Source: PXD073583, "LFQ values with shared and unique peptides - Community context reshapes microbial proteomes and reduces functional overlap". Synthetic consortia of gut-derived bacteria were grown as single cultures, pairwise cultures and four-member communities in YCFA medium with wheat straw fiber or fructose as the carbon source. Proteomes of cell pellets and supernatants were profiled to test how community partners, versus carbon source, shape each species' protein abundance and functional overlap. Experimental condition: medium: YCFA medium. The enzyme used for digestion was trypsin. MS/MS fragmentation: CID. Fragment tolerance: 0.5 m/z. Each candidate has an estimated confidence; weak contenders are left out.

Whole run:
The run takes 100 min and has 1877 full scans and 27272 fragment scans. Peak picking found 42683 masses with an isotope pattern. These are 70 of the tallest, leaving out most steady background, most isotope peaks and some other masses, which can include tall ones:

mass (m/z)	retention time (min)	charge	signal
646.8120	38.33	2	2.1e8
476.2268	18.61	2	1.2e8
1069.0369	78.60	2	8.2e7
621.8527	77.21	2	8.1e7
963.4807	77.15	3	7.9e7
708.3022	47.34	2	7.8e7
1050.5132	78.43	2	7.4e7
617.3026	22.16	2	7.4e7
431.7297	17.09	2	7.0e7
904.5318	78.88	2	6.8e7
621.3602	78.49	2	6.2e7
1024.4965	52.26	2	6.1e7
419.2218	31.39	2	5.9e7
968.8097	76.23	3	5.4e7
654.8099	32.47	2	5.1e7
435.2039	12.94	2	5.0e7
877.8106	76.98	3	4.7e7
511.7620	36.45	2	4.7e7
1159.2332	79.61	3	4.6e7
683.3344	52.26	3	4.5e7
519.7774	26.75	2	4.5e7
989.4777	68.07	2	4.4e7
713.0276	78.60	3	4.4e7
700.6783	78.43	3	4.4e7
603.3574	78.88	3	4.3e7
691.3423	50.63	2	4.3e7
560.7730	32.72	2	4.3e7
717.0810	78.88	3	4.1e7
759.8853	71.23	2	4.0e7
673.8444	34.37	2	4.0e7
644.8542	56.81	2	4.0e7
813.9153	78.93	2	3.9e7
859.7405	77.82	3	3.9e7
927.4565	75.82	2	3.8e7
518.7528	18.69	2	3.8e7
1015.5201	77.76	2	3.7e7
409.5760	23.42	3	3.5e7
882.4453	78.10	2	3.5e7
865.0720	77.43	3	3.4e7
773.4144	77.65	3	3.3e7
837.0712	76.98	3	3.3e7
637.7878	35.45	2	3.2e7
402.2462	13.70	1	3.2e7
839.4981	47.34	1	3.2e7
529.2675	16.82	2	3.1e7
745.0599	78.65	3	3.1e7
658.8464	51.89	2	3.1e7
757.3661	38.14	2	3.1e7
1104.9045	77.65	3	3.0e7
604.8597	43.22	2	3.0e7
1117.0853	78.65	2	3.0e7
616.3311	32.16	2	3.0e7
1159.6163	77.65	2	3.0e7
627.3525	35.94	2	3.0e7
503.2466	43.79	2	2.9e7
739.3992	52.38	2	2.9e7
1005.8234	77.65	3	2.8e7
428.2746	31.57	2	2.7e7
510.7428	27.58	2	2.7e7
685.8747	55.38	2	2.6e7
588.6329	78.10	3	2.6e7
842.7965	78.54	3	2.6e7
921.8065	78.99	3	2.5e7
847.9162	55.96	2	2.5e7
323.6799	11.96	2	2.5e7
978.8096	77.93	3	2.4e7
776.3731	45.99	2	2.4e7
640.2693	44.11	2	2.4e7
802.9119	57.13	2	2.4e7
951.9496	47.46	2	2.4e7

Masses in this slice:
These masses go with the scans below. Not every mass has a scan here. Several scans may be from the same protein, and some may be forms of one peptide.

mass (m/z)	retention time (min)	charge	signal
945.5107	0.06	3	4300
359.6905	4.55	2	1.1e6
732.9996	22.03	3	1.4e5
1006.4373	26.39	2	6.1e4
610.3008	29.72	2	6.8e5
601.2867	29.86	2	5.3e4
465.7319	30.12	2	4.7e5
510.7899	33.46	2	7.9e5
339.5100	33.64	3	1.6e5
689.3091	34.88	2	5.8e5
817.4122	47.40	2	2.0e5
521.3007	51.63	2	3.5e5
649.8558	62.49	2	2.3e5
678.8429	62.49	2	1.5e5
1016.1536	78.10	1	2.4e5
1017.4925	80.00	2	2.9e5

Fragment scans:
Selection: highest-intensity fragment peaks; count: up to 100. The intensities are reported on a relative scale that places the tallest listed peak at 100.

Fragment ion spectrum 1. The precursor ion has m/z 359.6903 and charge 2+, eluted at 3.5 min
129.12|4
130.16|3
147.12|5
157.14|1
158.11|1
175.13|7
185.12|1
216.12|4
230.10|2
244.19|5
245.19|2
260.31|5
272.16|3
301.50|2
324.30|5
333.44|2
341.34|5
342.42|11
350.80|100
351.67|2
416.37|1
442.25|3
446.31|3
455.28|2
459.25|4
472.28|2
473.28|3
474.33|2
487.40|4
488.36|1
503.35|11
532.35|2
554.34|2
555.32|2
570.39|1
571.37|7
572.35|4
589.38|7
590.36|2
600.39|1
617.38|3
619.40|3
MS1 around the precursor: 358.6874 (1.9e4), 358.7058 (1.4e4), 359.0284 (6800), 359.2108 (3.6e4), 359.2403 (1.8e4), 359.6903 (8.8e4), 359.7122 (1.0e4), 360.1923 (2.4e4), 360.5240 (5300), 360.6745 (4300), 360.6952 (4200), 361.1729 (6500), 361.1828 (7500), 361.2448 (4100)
Peak identities: -
Putative peptide: unknown

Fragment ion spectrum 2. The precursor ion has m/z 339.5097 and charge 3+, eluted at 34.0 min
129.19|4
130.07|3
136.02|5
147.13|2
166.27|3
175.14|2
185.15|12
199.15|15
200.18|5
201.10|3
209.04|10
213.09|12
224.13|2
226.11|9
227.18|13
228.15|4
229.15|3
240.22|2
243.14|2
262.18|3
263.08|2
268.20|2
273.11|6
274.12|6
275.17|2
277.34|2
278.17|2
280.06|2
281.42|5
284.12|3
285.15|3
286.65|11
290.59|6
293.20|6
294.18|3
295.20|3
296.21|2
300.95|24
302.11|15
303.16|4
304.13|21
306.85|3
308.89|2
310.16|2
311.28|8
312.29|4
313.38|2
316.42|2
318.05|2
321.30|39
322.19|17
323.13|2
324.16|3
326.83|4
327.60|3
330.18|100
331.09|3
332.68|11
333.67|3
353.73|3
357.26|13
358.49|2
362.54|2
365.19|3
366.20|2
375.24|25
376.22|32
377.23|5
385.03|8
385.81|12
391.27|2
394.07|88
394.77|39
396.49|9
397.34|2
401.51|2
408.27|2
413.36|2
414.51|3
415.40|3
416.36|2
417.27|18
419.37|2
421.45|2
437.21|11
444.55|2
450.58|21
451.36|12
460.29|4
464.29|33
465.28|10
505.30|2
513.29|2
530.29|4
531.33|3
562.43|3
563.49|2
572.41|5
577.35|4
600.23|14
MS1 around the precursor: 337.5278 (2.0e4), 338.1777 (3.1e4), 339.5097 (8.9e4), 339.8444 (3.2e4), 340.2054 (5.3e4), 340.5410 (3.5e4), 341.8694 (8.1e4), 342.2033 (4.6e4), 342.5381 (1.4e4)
Peak identities: 304.13 [y2 +Q(+0.98)R]; 417.27 [y3 +I]; 600.23 [b5]; 300.95 [b5 2+]; 357.26 [b6 2+ +I]; 226.11 [b2-H2O]; 330.18 [y5 2+ or a3]
Putative peptide: DQNNKIQ(+0.98)R (0.85)

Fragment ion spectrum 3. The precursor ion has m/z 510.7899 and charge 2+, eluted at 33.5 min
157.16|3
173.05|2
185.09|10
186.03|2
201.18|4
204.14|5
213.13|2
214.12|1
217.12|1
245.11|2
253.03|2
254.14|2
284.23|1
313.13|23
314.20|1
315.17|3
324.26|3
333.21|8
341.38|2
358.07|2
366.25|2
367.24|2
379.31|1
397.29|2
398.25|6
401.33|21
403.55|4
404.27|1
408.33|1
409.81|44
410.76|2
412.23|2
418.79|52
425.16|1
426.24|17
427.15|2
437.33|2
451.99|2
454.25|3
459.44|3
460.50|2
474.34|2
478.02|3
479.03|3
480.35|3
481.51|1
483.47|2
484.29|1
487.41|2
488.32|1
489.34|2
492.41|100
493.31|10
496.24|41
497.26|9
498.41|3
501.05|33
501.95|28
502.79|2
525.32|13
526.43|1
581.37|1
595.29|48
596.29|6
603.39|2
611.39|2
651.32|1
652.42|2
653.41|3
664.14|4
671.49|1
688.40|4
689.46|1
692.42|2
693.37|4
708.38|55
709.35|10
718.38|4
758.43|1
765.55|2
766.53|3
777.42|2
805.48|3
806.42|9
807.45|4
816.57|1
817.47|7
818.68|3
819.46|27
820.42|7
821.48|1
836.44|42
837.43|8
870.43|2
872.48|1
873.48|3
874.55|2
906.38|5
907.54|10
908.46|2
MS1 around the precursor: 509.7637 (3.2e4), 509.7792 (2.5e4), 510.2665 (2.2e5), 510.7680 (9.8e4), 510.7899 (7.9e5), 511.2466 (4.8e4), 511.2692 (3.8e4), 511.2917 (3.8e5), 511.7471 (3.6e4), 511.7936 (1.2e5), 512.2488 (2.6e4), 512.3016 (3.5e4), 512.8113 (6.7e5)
Peak identities: 204.14 [y2 +GK]; 333.21 [y3 +E]; 496.24 [y4 +Y]; 595.29 [y5 +V]; 708.38 [y6 +I]; 836.44 [y7 +Q]; 418.79 [y7 2+]; 907.54 [y8 +A]; 454.25 [y8 2+]; 185.09 [b2 +LA]; 313.13 [b3 +Q]; 426.24 [b4 +I]; 525.32 [b5 +V]; 688.40 [b6 +Y]; 817.47 [b7 +E]; 315.17 [y3-H2O]; 819.46 [y7-NH3]; 409.81 [y7-H2O 2+]; 157.16 [a2]; 398.25 [a4]; 427.15 [b4 iso1]; 497.26 [y4 iso1]; 526.43 [b5 iso1]; 596.29 [y5 iso1]; 689.46 [b6 iso1]; 709.35 [y6 iso1]; 820.42 [y7-NH3 iso1]; 837.43 [y7 iso1]; 908.46 [y8 iso1]
Putative peptide: LAQIVYEGK (0.99)

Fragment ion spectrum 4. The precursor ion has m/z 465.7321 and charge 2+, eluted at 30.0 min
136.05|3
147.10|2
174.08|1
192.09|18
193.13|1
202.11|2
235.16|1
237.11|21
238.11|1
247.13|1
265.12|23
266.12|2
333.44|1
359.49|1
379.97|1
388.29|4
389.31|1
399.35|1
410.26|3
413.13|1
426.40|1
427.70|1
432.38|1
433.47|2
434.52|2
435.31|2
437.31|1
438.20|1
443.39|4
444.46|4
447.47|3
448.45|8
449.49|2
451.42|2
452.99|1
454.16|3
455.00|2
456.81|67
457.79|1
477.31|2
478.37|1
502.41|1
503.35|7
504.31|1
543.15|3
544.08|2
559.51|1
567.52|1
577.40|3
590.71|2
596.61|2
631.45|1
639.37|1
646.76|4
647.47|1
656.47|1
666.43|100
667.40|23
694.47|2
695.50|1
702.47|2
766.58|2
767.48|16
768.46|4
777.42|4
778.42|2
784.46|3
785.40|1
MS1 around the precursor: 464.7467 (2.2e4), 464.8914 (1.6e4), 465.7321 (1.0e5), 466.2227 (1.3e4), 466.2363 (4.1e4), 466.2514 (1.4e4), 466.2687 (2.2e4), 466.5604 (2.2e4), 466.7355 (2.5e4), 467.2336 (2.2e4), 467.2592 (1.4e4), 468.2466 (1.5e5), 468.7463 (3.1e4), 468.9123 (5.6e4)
Peak identities: 388.29 [y3 +LQK]; 666.43 [y5 +DY]; 767.48 [y6 +T]; 265.12 [b2 +YT]; 543.15 [b4 +DY]; 784.46 [b6 +LQ]; 237.11 [a2]; 456.81 [precursor-H2O 2+]; 389.31 [y3 iso1]; 667.40 [y5 iso1]; 768.46 [y6 iso1]; 785.40 [b6 iso1]
Putative peptide: YTDYLQK (0.90)

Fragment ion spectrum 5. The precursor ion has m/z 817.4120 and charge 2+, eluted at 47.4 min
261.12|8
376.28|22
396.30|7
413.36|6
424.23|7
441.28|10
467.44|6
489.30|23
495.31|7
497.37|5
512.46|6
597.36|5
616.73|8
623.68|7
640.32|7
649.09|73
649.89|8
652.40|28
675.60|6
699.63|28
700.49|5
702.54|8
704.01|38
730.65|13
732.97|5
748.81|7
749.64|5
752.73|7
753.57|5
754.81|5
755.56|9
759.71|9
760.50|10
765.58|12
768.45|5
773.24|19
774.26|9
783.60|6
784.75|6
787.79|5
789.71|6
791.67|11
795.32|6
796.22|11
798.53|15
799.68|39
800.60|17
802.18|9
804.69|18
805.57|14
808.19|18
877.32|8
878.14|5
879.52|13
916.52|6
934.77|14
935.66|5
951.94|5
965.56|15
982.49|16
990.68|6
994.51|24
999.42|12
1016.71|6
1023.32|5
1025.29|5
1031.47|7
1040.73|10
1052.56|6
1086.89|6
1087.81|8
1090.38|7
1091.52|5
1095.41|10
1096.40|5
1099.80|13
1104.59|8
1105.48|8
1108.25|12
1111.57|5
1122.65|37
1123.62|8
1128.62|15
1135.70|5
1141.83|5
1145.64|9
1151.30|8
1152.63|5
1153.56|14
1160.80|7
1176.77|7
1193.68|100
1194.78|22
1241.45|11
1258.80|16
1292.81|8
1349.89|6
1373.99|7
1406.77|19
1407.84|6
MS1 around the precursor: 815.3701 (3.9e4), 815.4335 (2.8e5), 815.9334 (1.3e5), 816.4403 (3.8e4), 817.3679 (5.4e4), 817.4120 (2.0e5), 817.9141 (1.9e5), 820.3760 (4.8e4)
Peak identities: 261.12 [y2 +NK]; 376.28 [y3 +D]; 489.30 [y4 +I]; 652.40 [y5 +Y]; 765.58 [y6 +L]; 879.52 [y7 +N]; 994.51 [y8 +D]; 1122.65 [y9 +Q]; 1193.68 [y10 +A]; 597.36 [y10 2+]; 1292.81 [y11 +V]; 675.60 [y12 2+ +G]; 1406.77 [y13 +G]; 704.01 [y13 2+]; 760.50 [y14 2+ +L]; 441.28 [b5]; 512.46 [b6 +A]; 640.32 [b7 +Q]; 755.56 [b8 +D]; 982.49 [b10 +NL]; 1145.64 [b11 +Y]; 1258.80 [b12 +I]; 1104.59 [y9-H2O]; 424.23 [b5-NH3]; 495.31 [b6-NH3]; 965.56 [b10-NH3]; 1128.62 [b11-NH3]; 413.36 [a5]; 1123.62 [y9 iso1]; 1194.78 [y10 iso1]; 1407.84 [y13 iso1]
Putative peptide: NLGGVAQDNLYIDNK (0.99)

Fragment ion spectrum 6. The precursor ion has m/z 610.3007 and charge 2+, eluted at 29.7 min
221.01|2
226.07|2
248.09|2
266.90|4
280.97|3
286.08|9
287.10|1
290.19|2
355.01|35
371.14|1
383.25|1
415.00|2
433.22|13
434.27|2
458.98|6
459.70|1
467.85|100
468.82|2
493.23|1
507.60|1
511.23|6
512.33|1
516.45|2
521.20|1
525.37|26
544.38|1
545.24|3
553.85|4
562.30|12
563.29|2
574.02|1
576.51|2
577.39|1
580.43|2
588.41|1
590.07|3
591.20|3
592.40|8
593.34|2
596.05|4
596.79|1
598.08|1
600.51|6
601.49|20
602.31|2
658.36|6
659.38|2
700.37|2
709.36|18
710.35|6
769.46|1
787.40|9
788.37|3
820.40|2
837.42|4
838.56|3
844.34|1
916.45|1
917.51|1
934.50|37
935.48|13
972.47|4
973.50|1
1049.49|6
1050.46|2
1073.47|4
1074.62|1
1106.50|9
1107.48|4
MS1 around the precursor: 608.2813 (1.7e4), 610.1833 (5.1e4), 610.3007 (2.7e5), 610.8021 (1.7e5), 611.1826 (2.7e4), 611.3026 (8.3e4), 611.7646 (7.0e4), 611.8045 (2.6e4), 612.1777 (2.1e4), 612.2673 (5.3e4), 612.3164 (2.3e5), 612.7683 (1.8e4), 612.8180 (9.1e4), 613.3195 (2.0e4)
Peak identities: 433.22 [y4]; 562.30 [y5 +E]; 709.36 [y6 +F]; 355.01 [y6 2+]; 837.42 [y7 +Q]; 934.50 [y8 +P]; 467.85 [y8 2+]; 1049.49 [y9 +D]; 525.37 [y9 2+]; 1106.50 [y10 +G]; 553.85 [y10 2+]; 286.08 [b3 +IGD]; 511.23 [b5 +PQ]; 658.36 [b6 +F]; 787.40 [b7 +E]; 972.47 [b9 +GQ]; 1073.47 [b10 +T]; 545.24 [y5-NH3]; 601.49 [precursor-H2O 2+]; 434.27 [y4 iso1]; 512.33 [b5 iso1]; 563.29 [y5 iso1]; 659.38 [b6 iso1]; 710.35 [y6 iso1]; 788.37 [b7 iso1]; 935.48 [y8 iso1]; 973.50 [b9 iso1]; 1050.46 [y9 iso1]; 1074.62 [b10 iso1]; 1107.48 [y10 iso1]
Putative peptide: IGDPQFEGQTK (0.99)

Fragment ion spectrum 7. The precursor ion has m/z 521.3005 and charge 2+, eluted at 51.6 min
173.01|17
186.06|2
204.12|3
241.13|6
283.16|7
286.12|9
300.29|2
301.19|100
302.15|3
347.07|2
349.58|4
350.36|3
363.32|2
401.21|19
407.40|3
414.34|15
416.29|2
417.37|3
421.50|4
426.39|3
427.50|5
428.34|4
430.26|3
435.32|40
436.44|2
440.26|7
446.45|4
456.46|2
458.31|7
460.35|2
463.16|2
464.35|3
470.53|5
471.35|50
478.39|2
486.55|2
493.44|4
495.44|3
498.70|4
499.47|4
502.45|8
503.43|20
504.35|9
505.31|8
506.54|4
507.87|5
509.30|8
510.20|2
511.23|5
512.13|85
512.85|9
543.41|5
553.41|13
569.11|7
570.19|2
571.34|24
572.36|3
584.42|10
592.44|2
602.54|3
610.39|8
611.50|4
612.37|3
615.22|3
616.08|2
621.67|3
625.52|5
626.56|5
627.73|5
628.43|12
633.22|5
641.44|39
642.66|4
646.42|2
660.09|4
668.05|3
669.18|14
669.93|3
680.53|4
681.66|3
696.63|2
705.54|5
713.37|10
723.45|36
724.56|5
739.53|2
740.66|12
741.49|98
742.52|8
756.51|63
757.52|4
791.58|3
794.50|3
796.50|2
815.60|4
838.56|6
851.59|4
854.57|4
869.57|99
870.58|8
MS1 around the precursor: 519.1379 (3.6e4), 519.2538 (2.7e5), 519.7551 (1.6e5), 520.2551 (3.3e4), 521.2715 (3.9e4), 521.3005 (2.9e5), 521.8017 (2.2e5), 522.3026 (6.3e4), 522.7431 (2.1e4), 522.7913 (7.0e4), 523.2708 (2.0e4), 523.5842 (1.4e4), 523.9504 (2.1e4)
Peak identities: 204.12 [y2 +GK]; 301.19 [y3 +P]; 414.34 [y4 +L]; 471.35 [y5 +G]; 584.42 [y6 +L]; 641.44 [y7 +G]; 756.51 [y8 +D]; 869.57 [y9 +L]; 435.32 [y9 2+]; 173.01 [b2 +TA]; 286.12 [b3 +L]; 401.21 [b4 +D]; 458.31 [b5 +G]; 571.34 [b6 +L]; 628.43 [b7 +G]; 741.49 [b8 +L]; 838.56 [b9 +P]; 851.59 [y9-H2O]; 440.26 [b5-H2O]; 553.41 [b6-H2O]; 610.39 [b7-H2O]; 723.45 [b8-H2O]; 512.13 [precursor-H2O 2+]; 572.36 [b6 iso1]; 611.50 [b7-H2O iso1]; 724.56 [b8-H2O iso1]; 742.52 [b8 iso1]; 757.52 [y8 iso1]; 870.58 [y9 iso1]
Putative peptide: TALDGLGLPGK (0.99)

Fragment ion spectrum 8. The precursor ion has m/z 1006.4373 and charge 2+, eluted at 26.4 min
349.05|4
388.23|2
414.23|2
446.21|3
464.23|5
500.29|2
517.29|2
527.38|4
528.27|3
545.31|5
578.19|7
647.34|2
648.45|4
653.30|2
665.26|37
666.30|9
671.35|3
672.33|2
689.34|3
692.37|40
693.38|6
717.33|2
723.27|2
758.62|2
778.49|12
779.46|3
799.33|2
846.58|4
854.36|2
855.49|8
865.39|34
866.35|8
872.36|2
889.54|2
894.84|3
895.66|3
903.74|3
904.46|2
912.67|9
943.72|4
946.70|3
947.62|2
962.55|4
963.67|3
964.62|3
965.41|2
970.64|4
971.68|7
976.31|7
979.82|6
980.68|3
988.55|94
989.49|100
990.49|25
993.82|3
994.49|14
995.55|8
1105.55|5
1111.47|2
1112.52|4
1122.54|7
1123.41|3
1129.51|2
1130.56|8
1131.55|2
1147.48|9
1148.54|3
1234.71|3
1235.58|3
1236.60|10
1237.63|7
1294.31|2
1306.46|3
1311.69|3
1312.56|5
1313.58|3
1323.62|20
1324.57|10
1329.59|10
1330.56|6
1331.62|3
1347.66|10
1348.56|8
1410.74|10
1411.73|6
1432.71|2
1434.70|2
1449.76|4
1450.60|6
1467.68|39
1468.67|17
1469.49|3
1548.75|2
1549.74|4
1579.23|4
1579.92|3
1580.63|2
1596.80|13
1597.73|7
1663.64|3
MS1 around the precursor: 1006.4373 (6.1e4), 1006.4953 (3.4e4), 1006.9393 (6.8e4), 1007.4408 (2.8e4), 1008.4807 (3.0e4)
Peak identities: 464.23 [y4]; 578.19 [y5 +N]; 665.26 [y6 +S]; 778.49 [y7 +L]; 865.39 [y8 +S]; 994.49 [y9 +E]; 1122.54 [y10 +Q]; 1236.60 [y11 +N]; 1323.62 [y12 +S]; 1410.74 [y13 +S]; 1467.68 [y14 +G]; 1596.80 [y15 +E]; 912.67 [y17 2+ +NL]; 545.31 [b5]; 689.34 [b7 +GS]; 1147.48 [b11]; 1234.71 [b12 +S]; 1347.66 [b13 +L]; 1434.70 [b14 +S]; 1548.75 [b15 +N]; 1663.64 [b16 +D]; 446.21 [y4-H2O]; 647.34 [y6-H2O]; 1105.55 [y10-NH3]; 1449.76 [y14-H2O]; 1450.60 [y14-NH3]; 527.38 [b5-H2O]; 671.35 [b7-H2O]; 872.36 [b9-H2O]; 1129.51 [b11-H2O]; 1130.56 [b11-NH3]; 1329.59 [b13-H2O]; 388.23 [a4]; 517.29 [a5]; 666.30 [y6 iso1]; 779.46 [y7 iso1]; 866.35 [y8 iso1]; 995.55 [y9 iso1]; 1123.41 [y10 iso1]; 1131.55 [b11-NH3 iso1]; 1148.54 [b11 iso1]; 1235.58 [b12 iso1]; 1237.63 [y11 iso1]; 1324.57 [y12 iso1]; 1348.56 [b13 iso1]; 1411.73 [y13 iso1]; 1468.67 [y14 iso1]; 1597.73 [y15 iso1]
Putative peptide: TSNLEGSSNQESLSNDSDK (0.99)

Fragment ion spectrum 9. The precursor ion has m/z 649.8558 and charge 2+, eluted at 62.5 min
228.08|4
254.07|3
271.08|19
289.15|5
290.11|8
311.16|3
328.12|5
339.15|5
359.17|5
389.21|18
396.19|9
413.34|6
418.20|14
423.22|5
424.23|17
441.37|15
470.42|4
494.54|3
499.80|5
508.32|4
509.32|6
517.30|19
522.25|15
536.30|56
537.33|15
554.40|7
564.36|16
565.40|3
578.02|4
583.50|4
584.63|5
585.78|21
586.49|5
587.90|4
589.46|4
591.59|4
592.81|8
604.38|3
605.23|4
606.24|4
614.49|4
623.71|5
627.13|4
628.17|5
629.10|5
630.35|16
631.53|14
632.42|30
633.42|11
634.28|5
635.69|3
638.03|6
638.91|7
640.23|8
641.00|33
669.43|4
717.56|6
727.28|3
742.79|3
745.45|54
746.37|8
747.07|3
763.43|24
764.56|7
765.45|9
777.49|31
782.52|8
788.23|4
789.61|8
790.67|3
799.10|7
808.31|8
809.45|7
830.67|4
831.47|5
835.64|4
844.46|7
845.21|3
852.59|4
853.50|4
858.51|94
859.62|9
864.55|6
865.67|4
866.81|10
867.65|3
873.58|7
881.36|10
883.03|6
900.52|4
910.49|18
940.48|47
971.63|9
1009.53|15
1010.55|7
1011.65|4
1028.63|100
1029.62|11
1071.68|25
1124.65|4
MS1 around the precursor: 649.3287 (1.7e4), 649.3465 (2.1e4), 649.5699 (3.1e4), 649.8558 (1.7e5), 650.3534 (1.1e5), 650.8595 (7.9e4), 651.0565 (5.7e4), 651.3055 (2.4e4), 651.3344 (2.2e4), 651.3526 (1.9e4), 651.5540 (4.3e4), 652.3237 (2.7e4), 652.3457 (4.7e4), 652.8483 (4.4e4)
Peak identities: 289.15 [y2 +NR]; 418.20 [y3 +E]; 517.30 [y4 +V]; 630.35 [y5 +I]; 745.45 [y6 +D]; 858.51 [y7 +I]; 971.63 [y8 +I]; 1028.63 [y9 +G]; 564.36 [y10 2+ +V]; 592.81 [y11 2+ +G]; 271.08 [b3 +NGV]; 328.12 [b4 +G]; 441.37 [b5 +I]; 554.40 [b6 +I]; 669.43 [b7 +D]; 782.52 [b8 +I]; 1124.65 [b11 +VEN]; 254.07 [b3-NH3]; 311.16 [b4-NH3]; 423.22 [b5-H2O]; 424.23 [b5-NH3]; 536.30 [b6-H2O]; 765.45 [b8-NH3]; 864.55 [b9-NH3]; 413.34 [a5]; 641.00 [precursor-H2O 2+]; 746.37 [y6 iso1]; 859.62 [y7 iso1]; 865.67 [b9-NH3 iso1]; 1029.62 [y9 iso1]
Putative peptide: NGVGIIDIVENR (0.99)

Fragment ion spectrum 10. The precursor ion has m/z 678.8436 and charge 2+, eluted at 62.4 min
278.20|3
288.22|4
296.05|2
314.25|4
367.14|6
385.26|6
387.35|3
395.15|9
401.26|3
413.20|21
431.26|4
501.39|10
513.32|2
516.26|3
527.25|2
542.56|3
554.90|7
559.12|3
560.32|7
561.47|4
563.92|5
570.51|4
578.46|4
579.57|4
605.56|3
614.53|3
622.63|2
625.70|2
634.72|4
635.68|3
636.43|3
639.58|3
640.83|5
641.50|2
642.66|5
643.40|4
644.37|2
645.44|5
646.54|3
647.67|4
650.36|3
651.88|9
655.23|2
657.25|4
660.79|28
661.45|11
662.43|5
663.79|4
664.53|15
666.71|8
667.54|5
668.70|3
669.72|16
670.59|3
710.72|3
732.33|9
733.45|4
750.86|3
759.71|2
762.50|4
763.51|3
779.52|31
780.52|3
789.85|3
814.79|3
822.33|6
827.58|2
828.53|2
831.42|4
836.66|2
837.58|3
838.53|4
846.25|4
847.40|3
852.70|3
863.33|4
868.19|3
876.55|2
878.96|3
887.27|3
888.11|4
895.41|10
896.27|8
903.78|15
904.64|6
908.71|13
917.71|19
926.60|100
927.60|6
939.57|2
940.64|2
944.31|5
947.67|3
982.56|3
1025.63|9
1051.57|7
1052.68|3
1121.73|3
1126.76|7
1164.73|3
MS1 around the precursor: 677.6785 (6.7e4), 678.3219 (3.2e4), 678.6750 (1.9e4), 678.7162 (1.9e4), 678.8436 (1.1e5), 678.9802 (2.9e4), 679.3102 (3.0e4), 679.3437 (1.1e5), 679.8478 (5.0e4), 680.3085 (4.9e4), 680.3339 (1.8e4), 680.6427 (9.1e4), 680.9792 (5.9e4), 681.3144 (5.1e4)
Peak identities: 288.22 [y2 +LR]; 387.35 [y3 +V]; 501.39 [y4 +N]; 664.53 [y5 +Y]; 779.52 [y6 +D]; 926.60 [y7 +F]; 1025.63 [y8 +V]; 1126.76 [y9 +T]; 431.26 [b4]; 578.46 [b5 +F]; 762.50 [y6-NH3]; 314.25 [b3-H2O]; 413.20 [b4-H2O]; 838.53 [b7-H2O]; 1051.57 [b9-H2O]; 1164.73 [b10-H2O]; 669.72 [precursor-H2O 2+]; 780.52 [y6 iso1]; 927.60 [y7 iso1]; 1052.68 [b9-H2O iso1]
Putative peptide: ETTVFDYNVLR (0.99)

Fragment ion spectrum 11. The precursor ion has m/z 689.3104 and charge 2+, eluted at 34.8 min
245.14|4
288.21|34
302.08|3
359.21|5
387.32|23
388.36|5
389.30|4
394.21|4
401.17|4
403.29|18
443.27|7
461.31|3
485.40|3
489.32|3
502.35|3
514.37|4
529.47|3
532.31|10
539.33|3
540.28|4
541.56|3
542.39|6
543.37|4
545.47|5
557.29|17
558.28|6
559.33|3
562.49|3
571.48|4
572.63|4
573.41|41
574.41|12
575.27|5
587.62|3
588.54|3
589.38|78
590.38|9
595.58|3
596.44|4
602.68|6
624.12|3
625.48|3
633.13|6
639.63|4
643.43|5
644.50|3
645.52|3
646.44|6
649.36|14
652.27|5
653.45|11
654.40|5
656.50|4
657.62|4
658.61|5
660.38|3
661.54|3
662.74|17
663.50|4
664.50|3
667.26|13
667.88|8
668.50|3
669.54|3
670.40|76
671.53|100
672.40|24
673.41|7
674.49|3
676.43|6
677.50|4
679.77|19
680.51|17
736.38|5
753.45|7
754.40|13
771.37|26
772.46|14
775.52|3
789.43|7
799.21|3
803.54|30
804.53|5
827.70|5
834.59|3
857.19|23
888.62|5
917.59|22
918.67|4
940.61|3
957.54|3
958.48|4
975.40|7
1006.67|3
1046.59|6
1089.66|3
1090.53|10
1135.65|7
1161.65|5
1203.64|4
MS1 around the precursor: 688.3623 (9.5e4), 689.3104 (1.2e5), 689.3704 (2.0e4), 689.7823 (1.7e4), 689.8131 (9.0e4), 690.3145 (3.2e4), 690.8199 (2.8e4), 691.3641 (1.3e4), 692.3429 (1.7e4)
Peak identities: 288.21 [y2 +IR]; 403.29 [y3 +D]; 532.31 [y4 +E]; 589.38 [y5 +G]; 803.54 [y7 +LT]; 917.59 [y8 +N]; 1046.59 [y9 +E]; 1161.65 [y10 +D]; 461.31 [b4]; 789.43 [b7 +NLT]; 975.40 [b9 +GE]; 1090.53 [b10 +D]; 1203.64 [b11 +I]; 514.37 [y4-H2O]; 443.27 [b4-H2O]; 557.29 [b5-H2O]; 670.40 [b6-H2O]; 771.37 [b7-H2O]; 957.54 [b9-H2O]; 958.48 [b9-NH3]; 660.38 [a6]; 680.51 [precursor-H2O 2+]; 590.38 [y5 iso1]; 772.46 [b7-H2O iso1]; 804.53 [y7 iso1]; 918.67 [y8 iso1]
Putative peptide: ESDENLTGEDIR (0.99)

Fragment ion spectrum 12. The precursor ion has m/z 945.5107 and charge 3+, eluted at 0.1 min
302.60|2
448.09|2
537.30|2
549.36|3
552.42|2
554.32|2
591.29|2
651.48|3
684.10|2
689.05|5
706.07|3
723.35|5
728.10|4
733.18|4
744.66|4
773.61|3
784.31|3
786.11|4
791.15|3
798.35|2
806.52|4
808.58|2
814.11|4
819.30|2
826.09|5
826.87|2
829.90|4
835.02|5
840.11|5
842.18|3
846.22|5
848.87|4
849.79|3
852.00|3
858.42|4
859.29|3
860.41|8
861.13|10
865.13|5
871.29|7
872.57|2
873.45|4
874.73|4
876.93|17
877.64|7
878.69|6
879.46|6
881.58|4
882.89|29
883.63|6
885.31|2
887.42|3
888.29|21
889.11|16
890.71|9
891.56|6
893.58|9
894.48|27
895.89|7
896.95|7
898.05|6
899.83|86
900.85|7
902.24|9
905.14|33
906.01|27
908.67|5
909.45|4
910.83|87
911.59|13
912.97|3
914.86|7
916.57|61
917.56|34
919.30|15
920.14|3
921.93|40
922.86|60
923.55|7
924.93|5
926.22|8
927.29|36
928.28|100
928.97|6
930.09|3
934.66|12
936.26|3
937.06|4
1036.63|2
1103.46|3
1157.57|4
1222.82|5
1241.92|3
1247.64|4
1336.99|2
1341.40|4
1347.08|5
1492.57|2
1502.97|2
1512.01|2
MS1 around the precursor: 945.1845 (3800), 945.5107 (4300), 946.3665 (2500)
Peak identities: -
Putative peptide: no reliable match

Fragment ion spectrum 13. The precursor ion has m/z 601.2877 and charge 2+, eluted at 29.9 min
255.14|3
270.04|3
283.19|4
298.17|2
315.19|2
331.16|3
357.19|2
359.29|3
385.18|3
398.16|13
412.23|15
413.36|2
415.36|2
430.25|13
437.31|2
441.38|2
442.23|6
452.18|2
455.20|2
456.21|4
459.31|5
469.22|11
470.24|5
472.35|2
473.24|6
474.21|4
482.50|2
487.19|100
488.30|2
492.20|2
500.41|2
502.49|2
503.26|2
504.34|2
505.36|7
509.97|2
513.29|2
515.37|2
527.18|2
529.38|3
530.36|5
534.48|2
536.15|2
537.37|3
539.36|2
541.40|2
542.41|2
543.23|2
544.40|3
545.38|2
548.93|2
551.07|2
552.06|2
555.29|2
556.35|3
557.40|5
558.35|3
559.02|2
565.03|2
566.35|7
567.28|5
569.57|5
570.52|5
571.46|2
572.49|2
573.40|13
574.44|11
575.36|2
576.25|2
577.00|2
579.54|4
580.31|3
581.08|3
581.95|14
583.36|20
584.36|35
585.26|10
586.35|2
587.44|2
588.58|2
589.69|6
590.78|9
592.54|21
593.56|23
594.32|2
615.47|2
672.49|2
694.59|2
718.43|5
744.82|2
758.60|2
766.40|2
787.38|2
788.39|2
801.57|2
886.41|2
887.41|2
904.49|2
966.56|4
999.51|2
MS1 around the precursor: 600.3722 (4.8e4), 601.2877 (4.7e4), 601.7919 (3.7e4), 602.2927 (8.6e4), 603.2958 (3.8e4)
Peak identities: -
Putative peptide: none found

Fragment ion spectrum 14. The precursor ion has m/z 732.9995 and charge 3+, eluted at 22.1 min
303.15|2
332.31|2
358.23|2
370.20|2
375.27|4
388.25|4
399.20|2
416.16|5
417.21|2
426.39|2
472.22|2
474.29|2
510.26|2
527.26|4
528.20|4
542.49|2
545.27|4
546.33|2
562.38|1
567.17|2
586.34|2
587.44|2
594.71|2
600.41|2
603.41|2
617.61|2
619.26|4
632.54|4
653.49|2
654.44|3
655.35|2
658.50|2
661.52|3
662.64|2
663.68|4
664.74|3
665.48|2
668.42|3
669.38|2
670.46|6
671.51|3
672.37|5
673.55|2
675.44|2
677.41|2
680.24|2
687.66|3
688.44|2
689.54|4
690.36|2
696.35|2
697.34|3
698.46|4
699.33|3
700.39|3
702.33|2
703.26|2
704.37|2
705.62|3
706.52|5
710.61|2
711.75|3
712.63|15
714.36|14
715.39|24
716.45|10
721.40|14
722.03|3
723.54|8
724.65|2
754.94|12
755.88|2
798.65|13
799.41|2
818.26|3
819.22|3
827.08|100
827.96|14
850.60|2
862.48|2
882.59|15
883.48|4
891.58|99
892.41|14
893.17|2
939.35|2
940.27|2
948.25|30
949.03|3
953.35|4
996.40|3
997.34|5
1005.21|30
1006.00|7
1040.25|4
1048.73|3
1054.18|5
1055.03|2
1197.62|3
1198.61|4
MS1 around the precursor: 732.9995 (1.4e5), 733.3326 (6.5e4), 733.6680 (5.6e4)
Peak identities: 332.31 [y3 +KGK]; 654.44 [y12 2+]; 754.94 [y14 2+ +SN]; 798.65 [y15 2+ +S]; 827.08 [y16 2+ +G]; 891.58 [y17 2+ +E]; 948.25 [y18 2+ +L]; 1005.21 [y19 2+ +N]; 416.16 [b4]; 545.27 [b5 +E]; 882.59 [y17-H2O 2+]; 399.20 [b4-NH3]; 417.21 [b4 iso1]; 546.33 [b5 iso1]
Putative peptide: TSNLEGSSNQESLSNDSDKGK (0.99)

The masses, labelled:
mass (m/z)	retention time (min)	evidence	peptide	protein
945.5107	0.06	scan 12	unknown	-
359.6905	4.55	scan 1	unknown	-
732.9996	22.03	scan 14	TSNLEGSSNQESLSNDSDKGK	DUF2953 domain-containing protein (A0A1M5ZFW6)
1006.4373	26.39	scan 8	TSNLEGSSNQESLSNDSDK	DUF2953 domain-containing protein (A0A1M5ZFW6)
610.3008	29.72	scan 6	IGDPQFEGQTK	gyrB
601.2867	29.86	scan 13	unknown	-
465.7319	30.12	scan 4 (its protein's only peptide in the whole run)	YTDYLQK	Penicillin-binding protein 5, C-terminal domain protein (C0EZ06) (rests on one peptide)
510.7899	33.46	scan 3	LAQIVYEGK	argG
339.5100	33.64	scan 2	DQNNKIQ(+0.98)R	gyrB
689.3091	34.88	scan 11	ESDENLTGEDIR	gyrB
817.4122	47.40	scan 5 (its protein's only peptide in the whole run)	NLGGVAQDNLYIDNK	DUF2079 domain-containing protein (A0A1M6A456) (rests on one peptide)
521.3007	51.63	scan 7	TALDGLGLPGK	gyrB
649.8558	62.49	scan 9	NGVGIIDIVENR	argG
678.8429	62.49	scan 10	ETTVFDYNVLR	gyrB
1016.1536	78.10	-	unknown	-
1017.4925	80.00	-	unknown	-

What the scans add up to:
- Scans 2, 6, 7, 10 and 11: 5 peptides of DNA gyrase subunit B (gyrB, A0A1M6C550, Butyrivibrio fibrisolvens). These scans cover residues 183-193, 318-329, 340-350, 409-419 and 574-581 of its 649 residues.
- Scans 3 and 9: 2 peptides of Argininosuccinate synthase (argG, A0A1M5ZMM4, Butyrivibrio fibrisolvens). These scans cover residues 258-269 and 314-322 of its 421 residues.
- Scans 8 and 14: 2 peptides of DUF2953 domain-containing protein (SAMN02745229_02234, A0A1M5ZFW6, Butyrivibrio fibrisolvens). These scans cover residues 231-251 of its 432 residues.